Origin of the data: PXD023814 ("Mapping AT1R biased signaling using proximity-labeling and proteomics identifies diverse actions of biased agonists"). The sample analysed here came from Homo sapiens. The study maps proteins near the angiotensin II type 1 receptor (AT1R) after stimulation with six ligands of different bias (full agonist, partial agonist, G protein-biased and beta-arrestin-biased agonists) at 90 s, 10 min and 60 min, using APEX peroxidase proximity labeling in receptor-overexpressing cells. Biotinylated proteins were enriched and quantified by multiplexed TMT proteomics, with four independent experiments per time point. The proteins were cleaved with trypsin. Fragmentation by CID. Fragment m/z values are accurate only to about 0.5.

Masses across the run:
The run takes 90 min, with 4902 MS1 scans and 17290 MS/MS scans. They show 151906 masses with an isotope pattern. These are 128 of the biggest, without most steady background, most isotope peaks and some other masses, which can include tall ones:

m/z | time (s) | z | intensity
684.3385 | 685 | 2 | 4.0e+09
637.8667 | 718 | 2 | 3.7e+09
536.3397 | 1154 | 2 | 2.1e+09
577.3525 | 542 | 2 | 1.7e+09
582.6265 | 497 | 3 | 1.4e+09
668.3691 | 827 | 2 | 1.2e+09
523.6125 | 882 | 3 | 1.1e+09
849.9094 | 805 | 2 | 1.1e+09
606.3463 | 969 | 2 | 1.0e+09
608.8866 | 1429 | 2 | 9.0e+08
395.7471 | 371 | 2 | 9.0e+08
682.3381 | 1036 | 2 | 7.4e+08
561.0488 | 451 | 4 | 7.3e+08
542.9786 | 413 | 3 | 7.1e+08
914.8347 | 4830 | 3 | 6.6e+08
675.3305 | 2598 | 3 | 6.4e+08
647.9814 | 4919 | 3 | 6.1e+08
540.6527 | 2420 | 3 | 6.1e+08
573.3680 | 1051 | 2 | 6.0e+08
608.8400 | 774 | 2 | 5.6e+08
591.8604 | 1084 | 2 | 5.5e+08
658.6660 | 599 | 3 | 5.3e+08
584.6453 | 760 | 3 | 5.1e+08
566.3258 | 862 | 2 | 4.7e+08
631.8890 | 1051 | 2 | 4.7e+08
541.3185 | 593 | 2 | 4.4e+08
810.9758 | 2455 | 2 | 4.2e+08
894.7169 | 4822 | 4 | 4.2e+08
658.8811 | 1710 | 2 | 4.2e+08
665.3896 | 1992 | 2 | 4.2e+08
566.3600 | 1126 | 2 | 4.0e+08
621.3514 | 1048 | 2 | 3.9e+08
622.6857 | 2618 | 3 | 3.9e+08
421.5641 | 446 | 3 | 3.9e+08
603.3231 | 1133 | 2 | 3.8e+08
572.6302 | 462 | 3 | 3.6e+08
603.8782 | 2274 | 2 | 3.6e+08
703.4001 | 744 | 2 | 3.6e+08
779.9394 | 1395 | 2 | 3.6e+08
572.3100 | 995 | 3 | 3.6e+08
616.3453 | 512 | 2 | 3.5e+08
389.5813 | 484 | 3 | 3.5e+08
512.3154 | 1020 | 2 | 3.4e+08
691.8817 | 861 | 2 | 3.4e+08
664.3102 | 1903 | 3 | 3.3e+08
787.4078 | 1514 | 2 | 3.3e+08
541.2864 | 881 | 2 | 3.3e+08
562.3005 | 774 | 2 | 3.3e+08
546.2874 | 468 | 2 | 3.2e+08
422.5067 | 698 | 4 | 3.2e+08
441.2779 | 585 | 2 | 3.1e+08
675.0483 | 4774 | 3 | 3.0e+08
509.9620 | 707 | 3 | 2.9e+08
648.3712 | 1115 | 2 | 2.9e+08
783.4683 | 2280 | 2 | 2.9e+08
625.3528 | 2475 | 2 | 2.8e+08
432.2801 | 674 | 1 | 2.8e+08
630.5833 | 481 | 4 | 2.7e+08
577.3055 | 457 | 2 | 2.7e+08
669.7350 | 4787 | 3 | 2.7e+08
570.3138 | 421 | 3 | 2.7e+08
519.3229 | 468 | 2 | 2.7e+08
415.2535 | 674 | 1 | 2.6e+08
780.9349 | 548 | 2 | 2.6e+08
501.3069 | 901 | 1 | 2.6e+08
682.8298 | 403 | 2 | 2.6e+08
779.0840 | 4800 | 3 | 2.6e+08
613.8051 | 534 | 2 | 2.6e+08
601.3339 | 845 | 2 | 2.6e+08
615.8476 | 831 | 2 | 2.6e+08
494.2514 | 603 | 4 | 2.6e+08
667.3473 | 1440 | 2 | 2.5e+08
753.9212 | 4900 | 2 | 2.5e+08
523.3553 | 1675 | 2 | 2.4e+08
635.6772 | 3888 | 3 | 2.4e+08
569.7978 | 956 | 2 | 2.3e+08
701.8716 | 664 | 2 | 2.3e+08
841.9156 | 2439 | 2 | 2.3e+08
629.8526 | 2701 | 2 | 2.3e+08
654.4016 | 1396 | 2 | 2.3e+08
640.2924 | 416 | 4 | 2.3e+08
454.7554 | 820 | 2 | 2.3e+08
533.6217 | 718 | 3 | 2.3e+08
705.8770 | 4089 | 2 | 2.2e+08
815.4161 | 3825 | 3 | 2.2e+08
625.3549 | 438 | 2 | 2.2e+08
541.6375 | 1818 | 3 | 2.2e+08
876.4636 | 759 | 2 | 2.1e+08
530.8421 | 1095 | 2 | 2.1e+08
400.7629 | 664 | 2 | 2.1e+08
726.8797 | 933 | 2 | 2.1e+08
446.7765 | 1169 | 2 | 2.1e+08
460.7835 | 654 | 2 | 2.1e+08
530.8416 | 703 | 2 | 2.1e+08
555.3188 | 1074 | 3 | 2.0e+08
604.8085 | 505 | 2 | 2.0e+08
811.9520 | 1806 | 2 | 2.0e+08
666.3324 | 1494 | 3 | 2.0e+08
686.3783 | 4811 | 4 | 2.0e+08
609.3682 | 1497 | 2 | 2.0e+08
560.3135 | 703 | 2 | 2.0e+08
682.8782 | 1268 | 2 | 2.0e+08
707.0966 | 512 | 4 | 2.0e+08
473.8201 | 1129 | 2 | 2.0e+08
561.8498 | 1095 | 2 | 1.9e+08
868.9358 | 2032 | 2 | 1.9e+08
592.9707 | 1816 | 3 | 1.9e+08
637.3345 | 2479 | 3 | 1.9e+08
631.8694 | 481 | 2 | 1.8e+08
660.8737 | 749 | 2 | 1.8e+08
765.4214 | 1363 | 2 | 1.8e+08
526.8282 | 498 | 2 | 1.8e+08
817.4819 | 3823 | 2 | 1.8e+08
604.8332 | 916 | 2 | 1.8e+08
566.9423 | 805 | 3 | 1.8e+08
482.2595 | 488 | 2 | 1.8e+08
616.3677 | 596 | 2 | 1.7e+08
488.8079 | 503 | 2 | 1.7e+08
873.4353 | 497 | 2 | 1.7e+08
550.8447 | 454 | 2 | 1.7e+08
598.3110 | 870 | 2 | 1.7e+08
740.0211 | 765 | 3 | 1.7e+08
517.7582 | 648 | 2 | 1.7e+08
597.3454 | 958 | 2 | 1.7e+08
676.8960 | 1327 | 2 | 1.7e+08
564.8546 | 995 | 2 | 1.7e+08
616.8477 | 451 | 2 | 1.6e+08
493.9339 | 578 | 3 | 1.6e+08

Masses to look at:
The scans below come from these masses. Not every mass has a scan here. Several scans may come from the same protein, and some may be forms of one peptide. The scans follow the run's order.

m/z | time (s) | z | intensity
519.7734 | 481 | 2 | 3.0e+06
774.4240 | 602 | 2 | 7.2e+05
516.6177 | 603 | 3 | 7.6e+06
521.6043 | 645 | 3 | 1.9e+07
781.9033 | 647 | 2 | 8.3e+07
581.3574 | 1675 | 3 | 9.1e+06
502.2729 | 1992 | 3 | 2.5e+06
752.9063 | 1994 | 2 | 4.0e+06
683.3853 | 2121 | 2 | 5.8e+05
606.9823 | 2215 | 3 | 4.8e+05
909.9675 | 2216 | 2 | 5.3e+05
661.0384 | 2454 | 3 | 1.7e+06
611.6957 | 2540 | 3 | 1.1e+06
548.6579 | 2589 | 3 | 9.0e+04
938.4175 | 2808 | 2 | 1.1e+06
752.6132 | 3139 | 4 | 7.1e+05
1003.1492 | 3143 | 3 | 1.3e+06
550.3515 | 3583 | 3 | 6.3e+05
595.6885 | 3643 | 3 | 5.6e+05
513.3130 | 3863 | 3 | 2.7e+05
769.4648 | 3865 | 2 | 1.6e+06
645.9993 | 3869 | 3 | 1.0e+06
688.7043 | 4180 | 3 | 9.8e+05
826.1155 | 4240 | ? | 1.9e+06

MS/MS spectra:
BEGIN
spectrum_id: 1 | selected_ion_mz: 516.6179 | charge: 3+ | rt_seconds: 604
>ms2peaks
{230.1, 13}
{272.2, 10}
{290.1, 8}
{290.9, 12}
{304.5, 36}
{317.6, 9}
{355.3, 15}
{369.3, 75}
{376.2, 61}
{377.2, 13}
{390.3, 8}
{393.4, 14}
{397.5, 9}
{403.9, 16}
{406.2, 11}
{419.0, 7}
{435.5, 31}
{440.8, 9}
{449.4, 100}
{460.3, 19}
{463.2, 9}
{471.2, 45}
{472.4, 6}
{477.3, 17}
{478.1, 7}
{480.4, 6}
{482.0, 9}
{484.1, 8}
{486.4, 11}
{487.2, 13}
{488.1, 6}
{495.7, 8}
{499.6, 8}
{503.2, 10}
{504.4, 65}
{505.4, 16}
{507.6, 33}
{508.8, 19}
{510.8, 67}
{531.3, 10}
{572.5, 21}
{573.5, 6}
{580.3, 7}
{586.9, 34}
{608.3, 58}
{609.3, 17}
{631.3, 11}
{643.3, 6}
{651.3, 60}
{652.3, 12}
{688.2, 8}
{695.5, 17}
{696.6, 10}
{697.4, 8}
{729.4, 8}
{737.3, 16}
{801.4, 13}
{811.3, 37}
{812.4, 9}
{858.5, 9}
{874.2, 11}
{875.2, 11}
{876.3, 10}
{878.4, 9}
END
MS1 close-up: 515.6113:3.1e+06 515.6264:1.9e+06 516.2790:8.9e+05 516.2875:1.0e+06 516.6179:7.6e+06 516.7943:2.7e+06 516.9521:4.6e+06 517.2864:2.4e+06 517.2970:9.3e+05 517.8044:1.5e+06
ID: [TMT6plex]-IQHEC[Carbamidomethyl]FQK[TMT6plex] (firm)
What each peak is:
y1 +K[TMT6plex]	376.2
y2 +Q	504.4
y3 +F	651.3
y4 +C[Carbamidomethyl]	811.3
y4 2+	406.2
b2 +[TMT6plex]-IQ	471.2
b3 +H	608.3
b3 2+	304.5
b4 +E	737.3
b4 2+	369.3
b5 2+ +C[Carbamidomethyl]	449.4
b7 2+ +FQ	586.9
y2-NH3	487.2
a3	580.3
parent-H2O 3+	510.8
y1 isotope	377.2
b2 isotope	472.4
y2 isotope	505.4
b3 isotope	609.3
y3 isotope	652.3
y4 isotope	812.4

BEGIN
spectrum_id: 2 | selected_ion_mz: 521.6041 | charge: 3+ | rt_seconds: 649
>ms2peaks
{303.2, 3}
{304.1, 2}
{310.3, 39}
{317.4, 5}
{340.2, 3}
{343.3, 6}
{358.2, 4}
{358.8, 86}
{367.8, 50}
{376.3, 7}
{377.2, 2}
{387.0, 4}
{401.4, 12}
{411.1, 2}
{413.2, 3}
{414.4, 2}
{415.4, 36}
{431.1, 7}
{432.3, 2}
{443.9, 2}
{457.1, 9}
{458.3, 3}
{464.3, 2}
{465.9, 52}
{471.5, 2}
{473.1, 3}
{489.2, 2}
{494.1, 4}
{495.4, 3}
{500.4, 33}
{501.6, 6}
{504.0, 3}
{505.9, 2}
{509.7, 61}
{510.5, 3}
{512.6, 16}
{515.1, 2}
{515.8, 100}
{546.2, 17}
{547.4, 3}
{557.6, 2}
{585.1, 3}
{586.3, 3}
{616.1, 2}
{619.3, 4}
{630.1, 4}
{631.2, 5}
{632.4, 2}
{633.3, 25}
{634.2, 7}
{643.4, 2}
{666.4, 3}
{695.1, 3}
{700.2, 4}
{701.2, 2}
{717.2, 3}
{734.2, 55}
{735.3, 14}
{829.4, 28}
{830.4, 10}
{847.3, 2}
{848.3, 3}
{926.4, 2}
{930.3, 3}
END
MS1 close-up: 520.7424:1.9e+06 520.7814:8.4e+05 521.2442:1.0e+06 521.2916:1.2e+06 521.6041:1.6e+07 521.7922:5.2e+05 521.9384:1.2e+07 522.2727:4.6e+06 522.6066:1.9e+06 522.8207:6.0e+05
ID: [TMT6plex]-EYPPITSDQQR (firm)
What each peak is:
y2 +QR	303.2
y3 +Q	431.1
y4 +D	546.2
y5 +S	633.3
y6 +T	734.2
y6 2+	367.8
y7 +I	847.3
b3 +[TMT6plex]-EYP	619.3
b3 2+	310.3
b5 +PI	829.4
b5 2+	415.4
b6 +T	930.3
b6 2+	465.9
b7 2+ +S	509.7
b7-H2O 2+	500.4
y9-H2O 2+ or y9-NH3 2+	512.6
parent-H2O 3+	515.8
y3 isotope	432.3
y5 isotope	634.2
y6 isotope	735.3
b5 isotope	830.4

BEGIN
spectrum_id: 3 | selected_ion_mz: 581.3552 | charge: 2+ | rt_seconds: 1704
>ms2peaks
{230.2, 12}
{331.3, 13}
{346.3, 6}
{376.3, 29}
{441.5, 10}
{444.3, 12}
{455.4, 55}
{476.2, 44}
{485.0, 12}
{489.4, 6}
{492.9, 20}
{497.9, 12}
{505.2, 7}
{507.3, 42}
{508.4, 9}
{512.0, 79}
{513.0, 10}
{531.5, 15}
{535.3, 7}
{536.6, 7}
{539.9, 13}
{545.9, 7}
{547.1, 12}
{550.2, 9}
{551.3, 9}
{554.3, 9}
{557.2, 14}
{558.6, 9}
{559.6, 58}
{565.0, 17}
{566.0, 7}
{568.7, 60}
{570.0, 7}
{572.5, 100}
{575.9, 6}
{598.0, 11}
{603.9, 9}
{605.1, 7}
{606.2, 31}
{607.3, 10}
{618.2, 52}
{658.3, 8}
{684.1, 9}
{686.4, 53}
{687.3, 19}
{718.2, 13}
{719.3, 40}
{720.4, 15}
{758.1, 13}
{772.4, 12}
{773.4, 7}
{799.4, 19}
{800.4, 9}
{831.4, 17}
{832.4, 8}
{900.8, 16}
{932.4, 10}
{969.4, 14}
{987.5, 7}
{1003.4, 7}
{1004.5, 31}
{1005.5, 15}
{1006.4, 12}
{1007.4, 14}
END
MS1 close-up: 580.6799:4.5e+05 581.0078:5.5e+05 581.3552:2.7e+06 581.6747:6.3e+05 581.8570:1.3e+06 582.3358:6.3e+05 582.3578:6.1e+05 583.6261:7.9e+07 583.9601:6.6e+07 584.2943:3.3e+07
ID: [TMT6plex]-TILEITSR (firm)
What each peak is:
y4	476.2
y7 +ILE	831.4
b2 +[TMT6plex]-TI	444.3
b3 +L	557.2
b4 +E	686.4
b5 +I	799.4
b7 +TS	987.5
y3-NH3	346.3
b7-H2O	969.4
parent-H2O 2+	572.5
b4 isotope	687.3
b5 isotope	800.4
y7 isotope	832.4

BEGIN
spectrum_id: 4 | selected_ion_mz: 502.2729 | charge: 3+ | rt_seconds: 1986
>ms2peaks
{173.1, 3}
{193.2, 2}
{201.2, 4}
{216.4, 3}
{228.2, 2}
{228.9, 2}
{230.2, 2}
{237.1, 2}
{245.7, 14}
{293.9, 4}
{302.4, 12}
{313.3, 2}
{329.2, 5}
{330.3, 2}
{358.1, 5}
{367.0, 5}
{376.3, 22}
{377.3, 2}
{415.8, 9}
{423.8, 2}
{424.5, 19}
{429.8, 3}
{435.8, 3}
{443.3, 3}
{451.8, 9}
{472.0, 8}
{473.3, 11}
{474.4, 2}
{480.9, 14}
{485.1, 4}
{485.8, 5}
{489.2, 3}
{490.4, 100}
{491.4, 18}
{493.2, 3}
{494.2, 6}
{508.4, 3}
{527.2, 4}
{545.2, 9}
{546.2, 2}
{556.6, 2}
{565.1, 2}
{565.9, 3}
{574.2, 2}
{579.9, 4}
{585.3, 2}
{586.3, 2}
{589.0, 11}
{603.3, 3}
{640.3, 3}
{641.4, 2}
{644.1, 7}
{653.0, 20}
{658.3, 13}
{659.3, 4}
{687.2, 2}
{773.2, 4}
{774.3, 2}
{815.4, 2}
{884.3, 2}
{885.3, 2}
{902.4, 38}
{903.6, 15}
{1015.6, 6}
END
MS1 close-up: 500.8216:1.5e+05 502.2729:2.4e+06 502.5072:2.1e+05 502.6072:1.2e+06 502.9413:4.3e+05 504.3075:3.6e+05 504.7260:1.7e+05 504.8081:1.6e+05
ID: SLQSELDEINK[TMT6plex] (firm)
What each peak is:
y1 +K[TMT6plex]	376.3
y2 +N	490.4
y2 2+	245.7
y3 +I	603.3
y3 2+	302.4
y5 2+ +DE	424.5
y6 2+ +L	480.9
y8 2+ +SE	589.0
y9 2+ +Q	653.0
b2 +SL	201.2
b3 +Q	329.2
b5 +SE	545.2
b6 +L	658.3
b8 +DE	902.4
b8 2+	451.8
b9 +I	1015.6
b9 2+	508.4
y2-NH3	473.3
y6-H2O 2+	472.0
b5-H2O	527.2
a2	173.1
y1 isotope	377.3
y2-NH3 isotope	474.4
y2 isotope	491.4
b5 isotope	546.2
b6 isotope	659.3
b8 isotope	903.6

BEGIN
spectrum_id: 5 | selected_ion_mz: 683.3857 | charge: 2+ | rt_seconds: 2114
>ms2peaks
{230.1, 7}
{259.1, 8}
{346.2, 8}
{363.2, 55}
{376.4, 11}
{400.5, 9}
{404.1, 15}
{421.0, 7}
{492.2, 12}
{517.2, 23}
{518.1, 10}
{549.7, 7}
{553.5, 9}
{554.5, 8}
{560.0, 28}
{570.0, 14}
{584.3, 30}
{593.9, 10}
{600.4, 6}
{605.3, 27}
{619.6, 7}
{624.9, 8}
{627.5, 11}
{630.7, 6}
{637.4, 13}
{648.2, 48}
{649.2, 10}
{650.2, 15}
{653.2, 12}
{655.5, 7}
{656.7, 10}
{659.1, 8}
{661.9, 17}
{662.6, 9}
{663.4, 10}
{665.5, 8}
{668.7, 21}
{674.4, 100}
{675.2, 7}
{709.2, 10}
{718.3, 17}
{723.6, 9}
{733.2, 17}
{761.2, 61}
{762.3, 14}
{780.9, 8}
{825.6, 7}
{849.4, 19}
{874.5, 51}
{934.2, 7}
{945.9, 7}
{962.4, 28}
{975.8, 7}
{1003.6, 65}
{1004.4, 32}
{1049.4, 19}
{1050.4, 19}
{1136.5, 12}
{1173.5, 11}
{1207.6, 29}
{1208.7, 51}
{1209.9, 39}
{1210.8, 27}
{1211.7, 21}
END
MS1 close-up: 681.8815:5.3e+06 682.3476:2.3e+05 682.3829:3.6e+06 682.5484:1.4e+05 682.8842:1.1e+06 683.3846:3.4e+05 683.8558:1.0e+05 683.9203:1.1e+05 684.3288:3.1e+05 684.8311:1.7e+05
ID: [TMT6plex]-SSLMLIESTR (firm)
What each peak is:
y3 +STR	363.2
y4 +E	492.2
y5 +I	605.3
y6 +L	718.3
y7 +M	849.4
y8 +L	962.4
y9 +S	1049.4
b2 +[TMT6plex]-SS	404.1
b3 +L	517.2
b4 +M	648.2
b5 +L	761.2
b6 +I	874.5
b7 +E	1003.6
y2-NH3	259.1
y3-NH3	346.2
b9-H2O	1173.5
parent-H2O 2+	674.4
b3 isotope	518.1
b4 isotope	649.2
b5 isotope	762.3
b7 isotope	1004.4

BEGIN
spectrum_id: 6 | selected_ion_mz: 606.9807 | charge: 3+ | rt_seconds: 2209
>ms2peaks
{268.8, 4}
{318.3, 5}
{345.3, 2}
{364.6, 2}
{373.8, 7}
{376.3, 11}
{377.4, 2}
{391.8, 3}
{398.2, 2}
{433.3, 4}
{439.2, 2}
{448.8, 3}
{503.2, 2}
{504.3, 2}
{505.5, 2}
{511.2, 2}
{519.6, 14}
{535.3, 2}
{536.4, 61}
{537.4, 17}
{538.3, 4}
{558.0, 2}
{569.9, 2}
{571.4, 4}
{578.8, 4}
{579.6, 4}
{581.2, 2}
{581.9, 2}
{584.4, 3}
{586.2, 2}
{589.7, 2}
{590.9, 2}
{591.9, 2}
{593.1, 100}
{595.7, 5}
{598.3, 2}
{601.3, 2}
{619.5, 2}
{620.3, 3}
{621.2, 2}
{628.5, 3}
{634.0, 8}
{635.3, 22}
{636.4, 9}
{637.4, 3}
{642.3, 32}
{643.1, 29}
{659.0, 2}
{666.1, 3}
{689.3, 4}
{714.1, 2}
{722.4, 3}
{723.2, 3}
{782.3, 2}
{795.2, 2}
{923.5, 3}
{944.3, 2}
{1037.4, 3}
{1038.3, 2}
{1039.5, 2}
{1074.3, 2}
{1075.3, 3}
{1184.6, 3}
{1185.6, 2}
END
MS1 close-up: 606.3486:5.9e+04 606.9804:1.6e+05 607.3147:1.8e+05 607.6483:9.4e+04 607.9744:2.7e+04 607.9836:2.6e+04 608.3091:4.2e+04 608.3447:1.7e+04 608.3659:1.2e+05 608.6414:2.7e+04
ID: [TMT6plex]-C[Carbamidomethyl]LYEQNFVC[Carbamidomethyl]K[TMT6plex] (firm)
What each peak is:
y1 +K[TMT6plex]	376.3
y2 +C[Carbamidomethyl]	536.4
y2 2+	268.8
y3 +V	635.3
y3 2+	318.3
y4 +F	782.3
y4 2+	391.8
y5 2+ +N	448.8
b3 +[TMT6plex]-C[Carbamidomethyl]LY	666.1
b4 +E	795.2
b5 +Q	923.5
b6 +N	1037.4
b6 2+	519.6
b7 +F	1184.6
b7 2+	593.1
b8 2+ +V	642.3
b9 2+ +C[Carbamidomethyl]	722.4
y1 isotope	377.4
y2 isotope	537.4
y3 isotope	636.4
b6 isotope	1038.3
b7 isotope	1185.6

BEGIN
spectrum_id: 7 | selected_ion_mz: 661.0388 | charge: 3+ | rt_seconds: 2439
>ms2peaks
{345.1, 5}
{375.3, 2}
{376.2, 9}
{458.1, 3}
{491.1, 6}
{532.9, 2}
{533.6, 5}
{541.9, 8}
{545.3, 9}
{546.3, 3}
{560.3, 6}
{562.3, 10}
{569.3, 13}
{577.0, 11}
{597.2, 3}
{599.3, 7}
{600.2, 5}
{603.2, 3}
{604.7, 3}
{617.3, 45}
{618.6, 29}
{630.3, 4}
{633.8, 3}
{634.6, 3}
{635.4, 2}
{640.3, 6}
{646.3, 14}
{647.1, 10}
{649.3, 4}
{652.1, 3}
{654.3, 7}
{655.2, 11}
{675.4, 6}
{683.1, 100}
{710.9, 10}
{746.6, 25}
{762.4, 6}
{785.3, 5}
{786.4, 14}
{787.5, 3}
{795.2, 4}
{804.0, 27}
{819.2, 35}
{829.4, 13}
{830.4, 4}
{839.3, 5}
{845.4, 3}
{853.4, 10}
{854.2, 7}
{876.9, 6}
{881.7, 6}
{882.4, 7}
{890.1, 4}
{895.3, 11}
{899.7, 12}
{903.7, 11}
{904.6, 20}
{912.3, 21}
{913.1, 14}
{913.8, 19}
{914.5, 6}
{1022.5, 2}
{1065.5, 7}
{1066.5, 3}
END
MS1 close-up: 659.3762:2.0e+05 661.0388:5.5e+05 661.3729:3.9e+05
ID: [TMT6plex]-DLSIQLPRPDQNVTR (firm)
What each peak is:
y3 +VTR	375.3
y5 +QN	617.3
y7 +PD	829.4
y9 2+ +PR	541.9
y13 2+	762.4
y14 2+ +L	819.2
b1 +[TMT6plex]-D	345.1
b3 +LS	545.3
b5 +IQ	786.4
b6 +L	899.7
b8 2+ +PR	577.0
b10 2+ +PD	683.1
b12 2+ +QN	804.0
b13 2+ +V	853.4
y5-H2O	599.3
parent-H2O 3+	655.2
b3 isotope	546.3
b5 isotope	787.5
y7 isotope	830.4

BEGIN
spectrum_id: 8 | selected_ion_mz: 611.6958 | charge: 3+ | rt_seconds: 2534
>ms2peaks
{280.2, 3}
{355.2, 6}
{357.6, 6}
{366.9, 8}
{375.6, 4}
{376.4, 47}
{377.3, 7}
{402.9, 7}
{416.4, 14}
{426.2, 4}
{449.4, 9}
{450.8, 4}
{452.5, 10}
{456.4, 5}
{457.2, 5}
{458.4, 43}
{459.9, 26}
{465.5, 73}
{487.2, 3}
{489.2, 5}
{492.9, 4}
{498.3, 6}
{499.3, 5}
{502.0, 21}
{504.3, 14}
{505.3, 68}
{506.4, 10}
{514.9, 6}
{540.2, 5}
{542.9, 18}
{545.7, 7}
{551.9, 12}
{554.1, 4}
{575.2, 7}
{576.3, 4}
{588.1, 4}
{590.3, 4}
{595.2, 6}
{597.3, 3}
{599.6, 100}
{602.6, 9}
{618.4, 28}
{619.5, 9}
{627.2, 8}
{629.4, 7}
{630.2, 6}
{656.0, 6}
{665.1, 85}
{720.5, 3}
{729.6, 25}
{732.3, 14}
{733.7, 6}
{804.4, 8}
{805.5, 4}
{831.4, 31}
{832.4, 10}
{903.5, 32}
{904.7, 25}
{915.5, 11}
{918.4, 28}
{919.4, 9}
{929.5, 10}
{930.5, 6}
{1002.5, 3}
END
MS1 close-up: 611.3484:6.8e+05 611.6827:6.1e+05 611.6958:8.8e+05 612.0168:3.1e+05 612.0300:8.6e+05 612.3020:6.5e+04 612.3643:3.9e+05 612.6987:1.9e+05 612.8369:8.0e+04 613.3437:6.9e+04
ID: [TMT6plex]-NTSTVVSPSLLEK[TMT6plex] (firm)
What each peak is:
y1 +K[TMT6plex]	376.4
y2 +E	505.3
y3 +L	618.4
y6 +PSL	915.5
y6 2+	458.4
y7 +S	1002.5
y7 2+	502.0
b5	732.3
b6 +V	831.4
b6 2+	416.4
b7 +S	918.4
b7 2+	459.9
b11 2+	665.1
b12 2+ +E	729.6
y2-H2O	487.2
y6-H2O 2+	449.4
b10-H2O 2+	599.6
a3	504.3
b9-H2O 2+ or y8-NH3 2+	542.9
y1 isotope	377.3
y2 isotope	506.4
y3 isotope	619.5
b6 isotope	832.4
b7 isotope	919.4

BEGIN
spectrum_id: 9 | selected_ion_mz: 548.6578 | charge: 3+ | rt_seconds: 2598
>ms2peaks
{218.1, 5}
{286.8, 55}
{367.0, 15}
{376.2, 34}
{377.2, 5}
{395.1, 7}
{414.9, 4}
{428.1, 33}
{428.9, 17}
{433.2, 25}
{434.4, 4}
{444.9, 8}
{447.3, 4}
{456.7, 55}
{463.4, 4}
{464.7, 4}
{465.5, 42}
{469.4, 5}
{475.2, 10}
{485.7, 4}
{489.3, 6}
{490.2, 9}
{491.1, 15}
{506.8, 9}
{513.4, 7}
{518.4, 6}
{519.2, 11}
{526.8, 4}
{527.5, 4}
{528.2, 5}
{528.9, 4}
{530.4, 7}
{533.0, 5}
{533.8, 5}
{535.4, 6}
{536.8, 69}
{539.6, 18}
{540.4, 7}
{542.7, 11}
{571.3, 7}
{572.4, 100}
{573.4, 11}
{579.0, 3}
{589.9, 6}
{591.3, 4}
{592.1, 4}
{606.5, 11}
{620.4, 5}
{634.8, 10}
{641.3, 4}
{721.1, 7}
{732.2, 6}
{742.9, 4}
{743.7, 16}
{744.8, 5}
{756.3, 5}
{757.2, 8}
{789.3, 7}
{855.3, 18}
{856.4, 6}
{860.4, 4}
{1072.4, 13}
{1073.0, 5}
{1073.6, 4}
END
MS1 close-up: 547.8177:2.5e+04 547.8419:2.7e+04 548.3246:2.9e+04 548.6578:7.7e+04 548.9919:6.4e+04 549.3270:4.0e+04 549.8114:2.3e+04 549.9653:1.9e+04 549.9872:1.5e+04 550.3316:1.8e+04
ID: [TMT6plex]-GLQIDVGC[Carbamidomethyl]PVK[TMT6plex] (firm)
What each peak is:
y1 +K[TMT6plex]	376.2
y2 +V	475.2
y3 +P	572.4
y4 +C[Carbamidomethyl]	732.2
y4 2+	367.0
y5 +G	789.3
y5 2+	395.1
y6 2+ +V	444.9
b3 +[TMT6plex]-GLQ	528.2
b4 +I	641.3
b5 +D	756.3
b6 +V	855.3
b6 2+	428.1
b7 2+ +G	456.7
b8 +C[Carbamidomethyl]	1072.4
b8 2+	536.8
b10 2+ +PV	634.8
y3 2+ or b1	286.8
parent-H2O 3+	542.7
y1 isotope	377.2
y3 isotope	573.4
b6 isotope	856.4

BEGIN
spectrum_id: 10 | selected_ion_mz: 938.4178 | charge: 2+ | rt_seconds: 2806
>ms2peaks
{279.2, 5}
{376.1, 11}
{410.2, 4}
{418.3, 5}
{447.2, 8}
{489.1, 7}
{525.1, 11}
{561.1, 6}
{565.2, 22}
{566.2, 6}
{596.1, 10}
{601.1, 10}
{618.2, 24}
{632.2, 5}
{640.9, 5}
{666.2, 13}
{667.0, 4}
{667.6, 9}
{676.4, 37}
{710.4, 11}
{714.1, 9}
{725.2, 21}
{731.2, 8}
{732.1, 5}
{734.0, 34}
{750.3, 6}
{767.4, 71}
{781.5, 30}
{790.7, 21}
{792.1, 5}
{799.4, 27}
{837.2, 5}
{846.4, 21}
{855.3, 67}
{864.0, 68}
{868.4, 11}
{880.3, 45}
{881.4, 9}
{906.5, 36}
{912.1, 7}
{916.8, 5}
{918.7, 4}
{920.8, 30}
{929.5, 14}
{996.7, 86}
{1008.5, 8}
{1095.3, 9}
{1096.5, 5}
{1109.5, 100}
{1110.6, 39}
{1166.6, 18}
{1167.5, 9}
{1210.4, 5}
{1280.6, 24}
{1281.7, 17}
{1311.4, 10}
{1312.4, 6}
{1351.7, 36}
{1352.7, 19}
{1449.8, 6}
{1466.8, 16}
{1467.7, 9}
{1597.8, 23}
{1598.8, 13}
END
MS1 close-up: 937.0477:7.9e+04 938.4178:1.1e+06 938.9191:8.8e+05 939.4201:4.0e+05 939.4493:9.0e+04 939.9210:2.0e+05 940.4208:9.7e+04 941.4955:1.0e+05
ID: [TMT6plex]-STFTDSQLGNADMEM (firm)
What each peak is:
y2 +EM	279.2
y3 +M	410.2
y4 +D	525.1
y5 +A	596.1
y6 +N	710.4
y7 +G	767.4
y8 +L	880.3
y9 +Q	1008.5
y10 +S	1095.3
y11 +D	1210.4
y12 +T	1311.4
b2 +[TMT6plex]-ST	418.3
b3 +F	565.2
b4 +T	666.2
b5 +D	781.5
b6 +S	868.4
b7 +Q	996.7
b8 +L	1109.5
b9 +G	1166.6
b10 +N	1280.6
b11 +A	1351.7
b12 +D	1466.8
b13 +M	1597.8
y7-NH3	750.3
b12-NH3	1449.8
parent-H2O 2+	929.5
b3 isotope	566.2
y8 isotope	881.4
y10 isotope	1096.5
b8 isotope	1110.6
b9 isotope	1167.5
b10 isotope	1281.7
y12 isotope	1312.4
b11 isotope	1352.7
b12 isotope	1467.7
b13 isotope	1598.8

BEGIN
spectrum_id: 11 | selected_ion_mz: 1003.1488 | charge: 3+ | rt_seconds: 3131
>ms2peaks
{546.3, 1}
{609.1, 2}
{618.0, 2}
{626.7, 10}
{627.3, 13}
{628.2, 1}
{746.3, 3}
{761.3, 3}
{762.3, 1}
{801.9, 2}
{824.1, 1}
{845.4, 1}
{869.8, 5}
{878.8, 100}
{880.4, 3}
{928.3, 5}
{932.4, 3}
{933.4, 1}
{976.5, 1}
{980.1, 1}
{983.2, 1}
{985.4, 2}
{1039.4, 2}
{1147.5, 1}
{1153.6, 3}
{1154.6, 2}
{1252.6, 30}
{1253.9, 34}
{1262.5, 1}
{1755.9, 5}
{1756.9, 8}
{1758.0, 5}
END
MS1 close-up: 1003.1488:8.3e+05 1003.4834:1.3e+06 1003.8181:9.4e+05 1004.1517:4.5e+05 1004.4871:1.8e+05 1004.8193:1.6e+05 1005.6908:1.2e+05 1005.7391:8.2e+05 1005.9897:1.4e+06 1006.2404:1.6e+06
ID: [TMT6plex]-GSTASQYDNVPGPELDSGASVEEALER (good)
What each peak is:
y6	746.3
y7 +V	845.4
y8 +S	932.4
y12	1262.5
y15 2+ +PEL	801.9
y17 +PG	1755.9
y17 2+	878.8
y18 2+ +V	928.3
b4	546.3
b6 +SQ	761.3
b9 +YDN	1153.6
b10 +V	1252.6
b10 2+	626.7
b6 isotope	762.3
y8 isotope	933.4
b9 isotope	1154.6

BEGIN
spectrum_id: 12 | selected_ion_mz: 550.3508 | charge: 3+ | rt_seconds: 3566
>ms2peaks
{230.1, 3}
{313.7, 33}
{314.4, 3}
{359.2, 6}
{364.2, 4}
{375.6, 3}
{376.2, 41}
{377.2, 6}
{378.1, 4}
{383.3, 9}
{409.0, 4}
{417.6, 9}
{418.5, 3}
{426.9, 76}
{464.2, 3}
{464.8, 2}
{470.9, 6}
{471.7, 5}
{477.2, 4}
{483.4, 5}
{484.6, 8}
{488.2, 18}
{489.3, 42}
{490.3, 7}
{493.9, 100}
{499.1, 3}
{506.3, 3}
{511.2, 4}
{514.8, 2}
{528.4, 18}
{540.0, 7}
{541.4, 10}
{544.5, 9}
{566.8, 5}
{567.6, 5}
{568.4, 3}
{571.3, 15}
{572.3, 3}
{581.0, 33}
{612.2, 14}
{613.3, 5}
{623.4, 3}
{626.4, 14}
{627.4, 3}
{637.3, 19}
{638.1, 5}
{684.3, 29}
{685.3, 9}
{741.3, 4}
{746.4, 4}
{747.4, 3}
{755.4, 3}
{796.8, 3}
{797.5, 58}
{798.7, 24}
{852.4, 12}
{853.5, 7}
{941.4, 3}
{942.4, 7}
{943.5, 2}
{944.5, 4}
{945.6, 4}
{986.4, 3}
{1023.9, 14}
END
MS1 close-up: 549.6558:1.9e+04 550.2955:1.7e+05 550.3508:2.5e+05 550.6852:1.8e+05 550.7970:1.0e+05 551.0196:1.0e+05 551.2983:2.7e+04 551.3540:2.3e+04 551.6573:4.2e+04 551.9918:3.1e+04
ID: [TMT6plex]-IVEILPEHLK[TMT6plex] (firm)
What each peak is:
y1 +K[TMT6plex]	376.2
y2 +L	489.3
y3 +H	626.4
y3 2+	313.7
y4 +E	755.4
y5 +P	852.4
y5 2+	426.9
y6 2+ +L	483.4
y7 2+ +I	540.0
b3 +[TMT6plex]-IVE	571.3
b4 +I	684.3
b5 +L	797.5
b8 2+ +PEH	581.0
b9 2+ +L	637.3
parent-H2O 3+	544.5
y1 isotope	377.2
y2 isotope	490.3
b3 isotope	572.3
y3 isotope	627.4
b4 isotope	685.3
b5 isotope	798.7
y5 isotope	853.5

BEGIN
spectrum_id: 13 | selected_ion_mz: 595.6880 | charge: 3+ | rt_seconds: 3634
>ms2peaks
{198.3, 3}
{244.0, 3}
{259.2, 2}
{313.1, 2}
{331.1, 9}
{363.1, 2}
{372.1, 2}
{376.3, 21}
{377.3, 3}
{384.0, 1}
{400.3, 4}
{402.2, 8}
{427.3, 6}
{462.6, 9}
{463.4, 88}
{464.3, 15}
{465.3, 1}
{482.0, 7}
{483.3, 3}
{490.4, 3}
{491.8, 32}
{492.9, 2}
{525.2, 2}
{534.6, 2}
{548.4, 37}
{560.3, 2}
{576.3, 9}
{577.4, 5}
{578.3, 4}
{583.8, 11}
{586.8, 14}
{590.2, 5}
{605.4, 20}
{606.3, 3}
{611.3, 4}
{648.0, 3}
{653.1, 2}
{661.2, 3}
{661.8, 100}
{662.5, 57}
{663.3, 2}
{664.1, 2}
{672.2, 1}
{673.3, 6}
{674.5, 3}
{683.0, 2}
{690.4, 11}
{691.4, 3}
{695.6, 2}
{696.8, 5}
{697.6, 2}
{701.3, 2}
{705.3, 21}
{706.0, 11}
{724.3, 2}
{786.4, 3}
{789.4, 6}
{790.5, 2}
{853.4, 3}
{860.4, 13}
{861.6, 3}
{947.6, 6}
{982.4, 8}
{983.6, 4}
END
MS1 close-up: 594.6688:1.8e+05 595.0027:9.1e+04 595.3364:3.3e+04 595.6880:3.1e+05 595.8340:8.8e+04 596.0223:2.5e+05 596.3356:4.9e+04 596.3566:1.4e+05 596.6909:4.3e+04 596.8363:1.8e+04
ID: [TMT6plex]-AVPNLEELNISK[TMT6plex] (firm)
What each peak is:
y1 +K[TMT6plex]	376.3
y2 +S	463.4
y3 +I	576.3
y4 +N	690.4
y5 2+ +L	402.2
b2 +[TMT6plex]-AV	400.3
b4 +PN	611.3
b5 +L	724.3
b6 +E	853.4
b6 2+	427.3
b7 +E	982.4
b7 2+	491.8
b8 2+ +L	548.4
b9 2+ +N	605.4
b10 2+ +I	661.8
b11 2+ +S	705.3
y5-NH3	786.4
y1 isotope	377.3
y2 isotope	464.3
y4 isotope	691.4
b7 isotope	983.6

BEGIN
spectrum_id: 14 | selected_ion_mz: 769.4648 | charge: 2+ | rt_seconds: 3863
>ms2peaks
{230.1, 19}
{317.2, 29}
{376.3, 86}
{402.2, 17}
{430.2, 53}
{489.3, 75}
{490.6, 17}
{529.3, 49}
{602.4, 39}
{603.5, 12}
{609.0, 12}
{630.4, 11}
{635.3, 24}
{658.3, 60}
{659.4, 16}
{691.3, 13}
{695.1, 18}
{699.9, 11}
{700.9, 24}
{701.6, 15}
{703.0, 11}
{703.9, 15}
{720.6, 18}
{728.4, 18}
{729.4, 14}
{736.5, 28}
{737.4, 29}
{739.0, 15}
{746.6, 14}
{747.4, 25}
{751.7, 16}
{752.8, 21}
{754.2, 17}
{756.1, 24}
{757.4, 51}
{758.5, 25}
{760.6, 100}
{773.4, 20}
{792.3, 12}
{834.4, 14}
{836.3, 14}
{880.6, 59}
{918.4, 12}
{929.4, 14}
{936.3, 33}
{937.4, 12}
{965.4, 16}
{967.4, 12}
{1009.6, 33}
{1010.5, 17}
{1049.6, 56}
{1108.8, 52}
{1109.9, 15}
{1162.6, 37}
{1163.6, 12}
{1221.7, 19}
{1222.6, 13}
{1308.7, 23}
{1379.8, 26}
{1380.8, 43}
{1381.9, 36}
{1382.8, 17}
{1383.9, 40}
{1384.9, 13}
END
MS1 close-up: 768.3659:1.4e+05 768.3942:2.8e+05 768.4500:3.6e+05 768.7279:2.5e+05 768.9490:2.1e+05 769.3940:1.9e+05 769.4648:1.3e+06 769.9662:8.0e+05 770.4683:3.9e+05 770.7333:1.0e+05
ID: [TMT6plex]-SIVEDYLLK[TMT6plex] (firm)
What each peak is:
y1 +K[TMT6plex]	376.3
y2 +L	489.3
y3 +L	602.4
y5 +DY	880.6
y6 +E	1009.6
y7 +V	1108.8
y8 +I	1221.7
b1 +[TMT6plex]-S	317.2
b2 +I	430.2
b3 +V	529.3
b4 +E	658.3
b5 +D	773.4
b6 +Y	936.3
b7 +L	1049.6
b8 +L	1162.6
b6-H2O	918.4
a2	402.2
a4	630.4
parent-H2O 2+	760.6
y3 isotope	603.5
b4 isotope	659.4
b6 isotope	937.4
y6 isotope	1010.5
y7 isotope	1109.9
b8 isotope	1163.6
y8 isotope	1222.6

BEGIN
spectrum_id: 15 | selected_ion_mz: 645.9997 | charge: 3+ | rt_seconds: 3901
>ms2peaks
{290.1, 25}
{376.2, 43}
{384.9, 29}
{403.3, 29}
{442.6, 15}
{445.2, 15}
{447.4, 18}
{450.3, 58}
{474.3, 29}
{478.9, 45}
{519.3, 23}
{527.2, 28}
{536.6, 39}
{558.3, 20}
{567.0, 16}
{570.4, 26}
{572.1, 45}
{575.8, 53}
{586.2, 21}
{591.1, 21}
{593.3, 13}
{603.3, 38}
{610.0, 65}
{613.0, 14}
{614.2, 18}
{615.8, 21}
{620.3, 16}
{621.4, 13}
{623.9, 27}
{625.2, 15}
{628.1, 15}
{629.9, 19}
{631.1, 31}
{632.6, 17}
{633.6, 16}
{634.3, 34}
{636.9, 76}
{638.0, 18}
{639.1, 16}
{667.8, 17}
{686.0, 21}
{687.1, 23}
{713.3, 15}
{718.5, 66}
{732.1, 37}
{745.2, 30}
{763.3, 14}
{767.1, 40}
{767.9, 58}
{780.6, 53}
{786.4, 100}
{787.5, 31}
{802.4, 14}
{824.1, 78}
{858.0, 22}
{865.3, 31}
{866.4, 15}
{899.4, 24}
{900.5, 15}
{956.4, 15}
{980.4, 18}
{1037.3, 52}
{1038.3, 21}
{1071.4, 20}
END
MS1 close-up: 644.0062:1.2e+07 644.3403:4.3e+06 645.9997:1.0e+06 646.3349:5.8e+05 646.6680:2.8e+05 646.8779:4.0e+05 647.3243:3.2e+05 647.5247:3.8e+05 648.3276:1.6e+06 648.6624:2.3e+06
ID: [TMT6plex]-IVQSEIGDFDEALDR (firm)
What each peak is:
y2 +DR	290.1
y3 +L	403.3
y4 +A	474.3
y5 +E	603.3
y6 +D	718.5
y7 +F	865.3
y8 +D	980.4
y9 +G	1037.3
y9 2+	519.3
y10 2+ +I	575.8
b3 +[TMT6plex]-IVQ	570.4
b5 +SE	786.4
b6 +I	899.4
b7 +G	956.4
b7 2+	478.9
b8 +D	1071.4
b8 2+	536.6
b9 2+ +F	610.0
b11 2+ +DE	732.1
b12 2+ +A	767.1
b13 2+ +L	824.1
b5 isotope	787.5
y7 isotope	866.4
b6 isotope	900.5
y9 isotope	1038.3

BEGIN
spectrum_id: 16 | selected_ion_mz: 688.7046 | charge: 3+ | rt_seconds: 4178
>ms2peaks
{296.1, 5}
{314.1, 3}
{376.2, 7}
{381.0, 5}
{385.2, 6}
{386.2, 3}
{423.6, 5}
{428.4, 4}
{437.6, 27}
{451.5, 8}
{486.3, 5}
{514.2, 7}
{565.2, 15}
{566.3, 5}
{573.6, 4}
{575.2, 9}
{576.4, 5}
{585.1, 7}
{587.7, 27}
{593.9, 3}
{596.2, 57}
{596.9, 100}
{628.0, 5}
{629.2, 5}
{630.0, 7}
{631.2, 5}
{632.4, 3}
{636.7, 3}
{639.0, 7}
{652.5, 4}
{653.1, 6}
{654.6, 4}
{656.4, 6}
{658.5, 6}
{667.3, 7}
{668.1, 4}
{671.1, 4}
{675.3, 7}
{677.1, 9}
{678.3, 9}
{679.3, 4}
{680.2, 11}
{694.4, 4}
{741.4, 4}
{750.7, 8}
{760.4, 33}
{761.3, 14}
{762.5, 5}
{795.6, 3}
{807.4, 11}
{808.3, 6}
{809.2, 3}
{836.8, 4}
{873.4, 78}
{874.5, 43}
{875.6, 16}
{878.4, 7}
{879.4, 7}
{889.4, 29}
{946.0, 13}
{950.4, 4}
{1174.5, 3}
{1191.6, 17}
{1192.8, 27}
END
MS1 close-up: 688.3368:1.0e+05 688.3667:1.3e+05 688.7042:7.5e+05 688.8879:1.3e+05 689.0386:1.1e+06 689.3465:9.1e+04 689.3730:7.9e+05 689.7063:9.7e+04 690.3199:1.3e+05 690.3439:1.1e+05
ID: [TMT6plex]-TLMGQIPSEAELNYLR (firm)
What each peak is:
y4	565.2
y5 +L	678.3
y6 +E	807.4
y7 +A	878.4
y10 +PSE	1191.6
y10 2+	596.2
b3 +[TMT6plex]-TLM	575.2
b5 +GQ	760.4
b6 +I	873.4
b9 2+ +PSE	593.9
b12 2+ +AEL	750.7
b14 2+ +NY	889.4
y10-NH3	1174.5
b12-H2O 2+	741.4
y10-NH3 2+ or y10-H2O 2+	587.7
y4 isotope	566.3
y5 isotope	679.3
b5 isotope	761.3
y6 isotope	808.3
b6 isotope	874.5

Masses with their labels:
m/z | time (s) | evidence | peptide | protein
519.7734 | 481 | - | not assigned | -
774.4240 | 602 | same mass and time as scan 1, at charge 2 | [TMT6plex]-IQHEC[Carbamidomethyl]FQK[TMT6plex] | PKP2
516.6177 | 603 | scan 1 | [TMT6plex]-IQHEC[Carbamidomethyl]FQK[TMT6plex] | PKP2
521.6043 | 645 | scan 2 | [TMT6plex]-EYPPITSDQQR | OCLN
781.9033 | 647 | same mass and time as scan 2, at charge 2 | [TMT6plex]-EYPPITSDQQR | OCLN
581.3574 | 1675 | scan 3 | [TMT6plex]-TILEITSR | DOCK4
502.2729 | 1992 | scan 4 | SLQSELDEINK[TMT6plex] | OCLN
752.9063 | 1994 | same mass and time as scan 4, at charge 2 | SLQSELDEINK[TMT6plex] | OCLN
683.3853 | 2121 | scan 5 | [TMT6plex]-SSLMLIESTR | PLEKHG3
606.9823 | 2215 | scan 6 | [TMT6plex]-C[Carbamidomethyl]LYEQNFVC[Carbamidomethyl]K[TMT6plex] | SPINT1
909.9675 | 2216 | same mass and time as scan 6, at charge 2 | [TMT6plex]-C[Carbamidomethyl]LYEQNFVC[Carbamidomethyl]K[TMT6plex] | SPINT1
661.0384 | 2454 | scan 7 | [TMT6plex]-DLSIQLPRPDQNVTR | EPB41L4A
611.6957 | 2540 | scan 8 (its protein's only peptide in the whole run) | [TMT6plex]-NTSTVVSPSLLEK[TMT6plex] | STXBP4 (rests on one peptide)
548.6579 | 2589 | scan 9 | [TMT6plex]-GLQIDVGC[Carbamidomethyl]PVK[TMT6plex] | CYLD
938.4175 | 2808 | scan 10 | [TMT6plex]-STFTDSQLGNADMEM | PKP2
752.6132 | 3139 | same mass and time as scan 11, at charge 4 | [TMT6plex]-GSTASQYDNVPGPELDSGASVEEALER | USP6NL
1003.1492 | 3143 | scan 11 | [TMT6plex]-GSTASQYDNVPGPELDSGASVEEALER | USP6NL
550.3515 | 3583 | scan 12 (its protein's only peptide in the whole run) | [TMT6plex]-IVEILPEHLK[TMT6plex] | LRIG3 (rests on one peptide)
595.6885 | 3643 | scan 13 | [TMT6plex]-AVPNLEELNISK[TMT6plex] | CRYBG3
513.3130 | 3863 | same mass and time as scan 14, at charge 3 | [TMT6plex]-SIVEDYLLK[TMT6plex] | PLEKHG3
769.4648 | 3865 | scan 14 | [TMT6plex]-SIVEDYLLK[TMT6plex] | PLEKHG3
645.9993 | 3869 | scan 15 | [TMT6plex]-IVQSEIGDFDEALDR | FARP1
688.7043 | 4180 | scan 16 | [TMT6plex]-TLMGQIPSEAELNYLR | EPB41L4A
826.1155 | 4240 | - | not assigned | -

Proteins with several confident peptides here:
- Scans 1 and 10: 2 peptides of Plakophilin-2 (PKP2, Q99959). These scans cover residues 337-351 and 377-384 of its 881 residues.
- Scans 2 and 4: 2 peptides of Occludin (OCLN, Q16625). These scans cover residues 419-429 and 445-455 of its 522 residues.
- Scans 5 and 14: 2 peptides of Pleckstrin homology domain-containing family G member 3 (PLEKHG3, A1L390). These scans cover residues 114-122 and 346-355 of its 1219 residues.
- Scans 7 and 16: 2 peptides of Band 4.1-like protein 4A (EPB41L4A, Q9HCS5). These scans cover residues 183-198 and 332-346 of its 686 residues.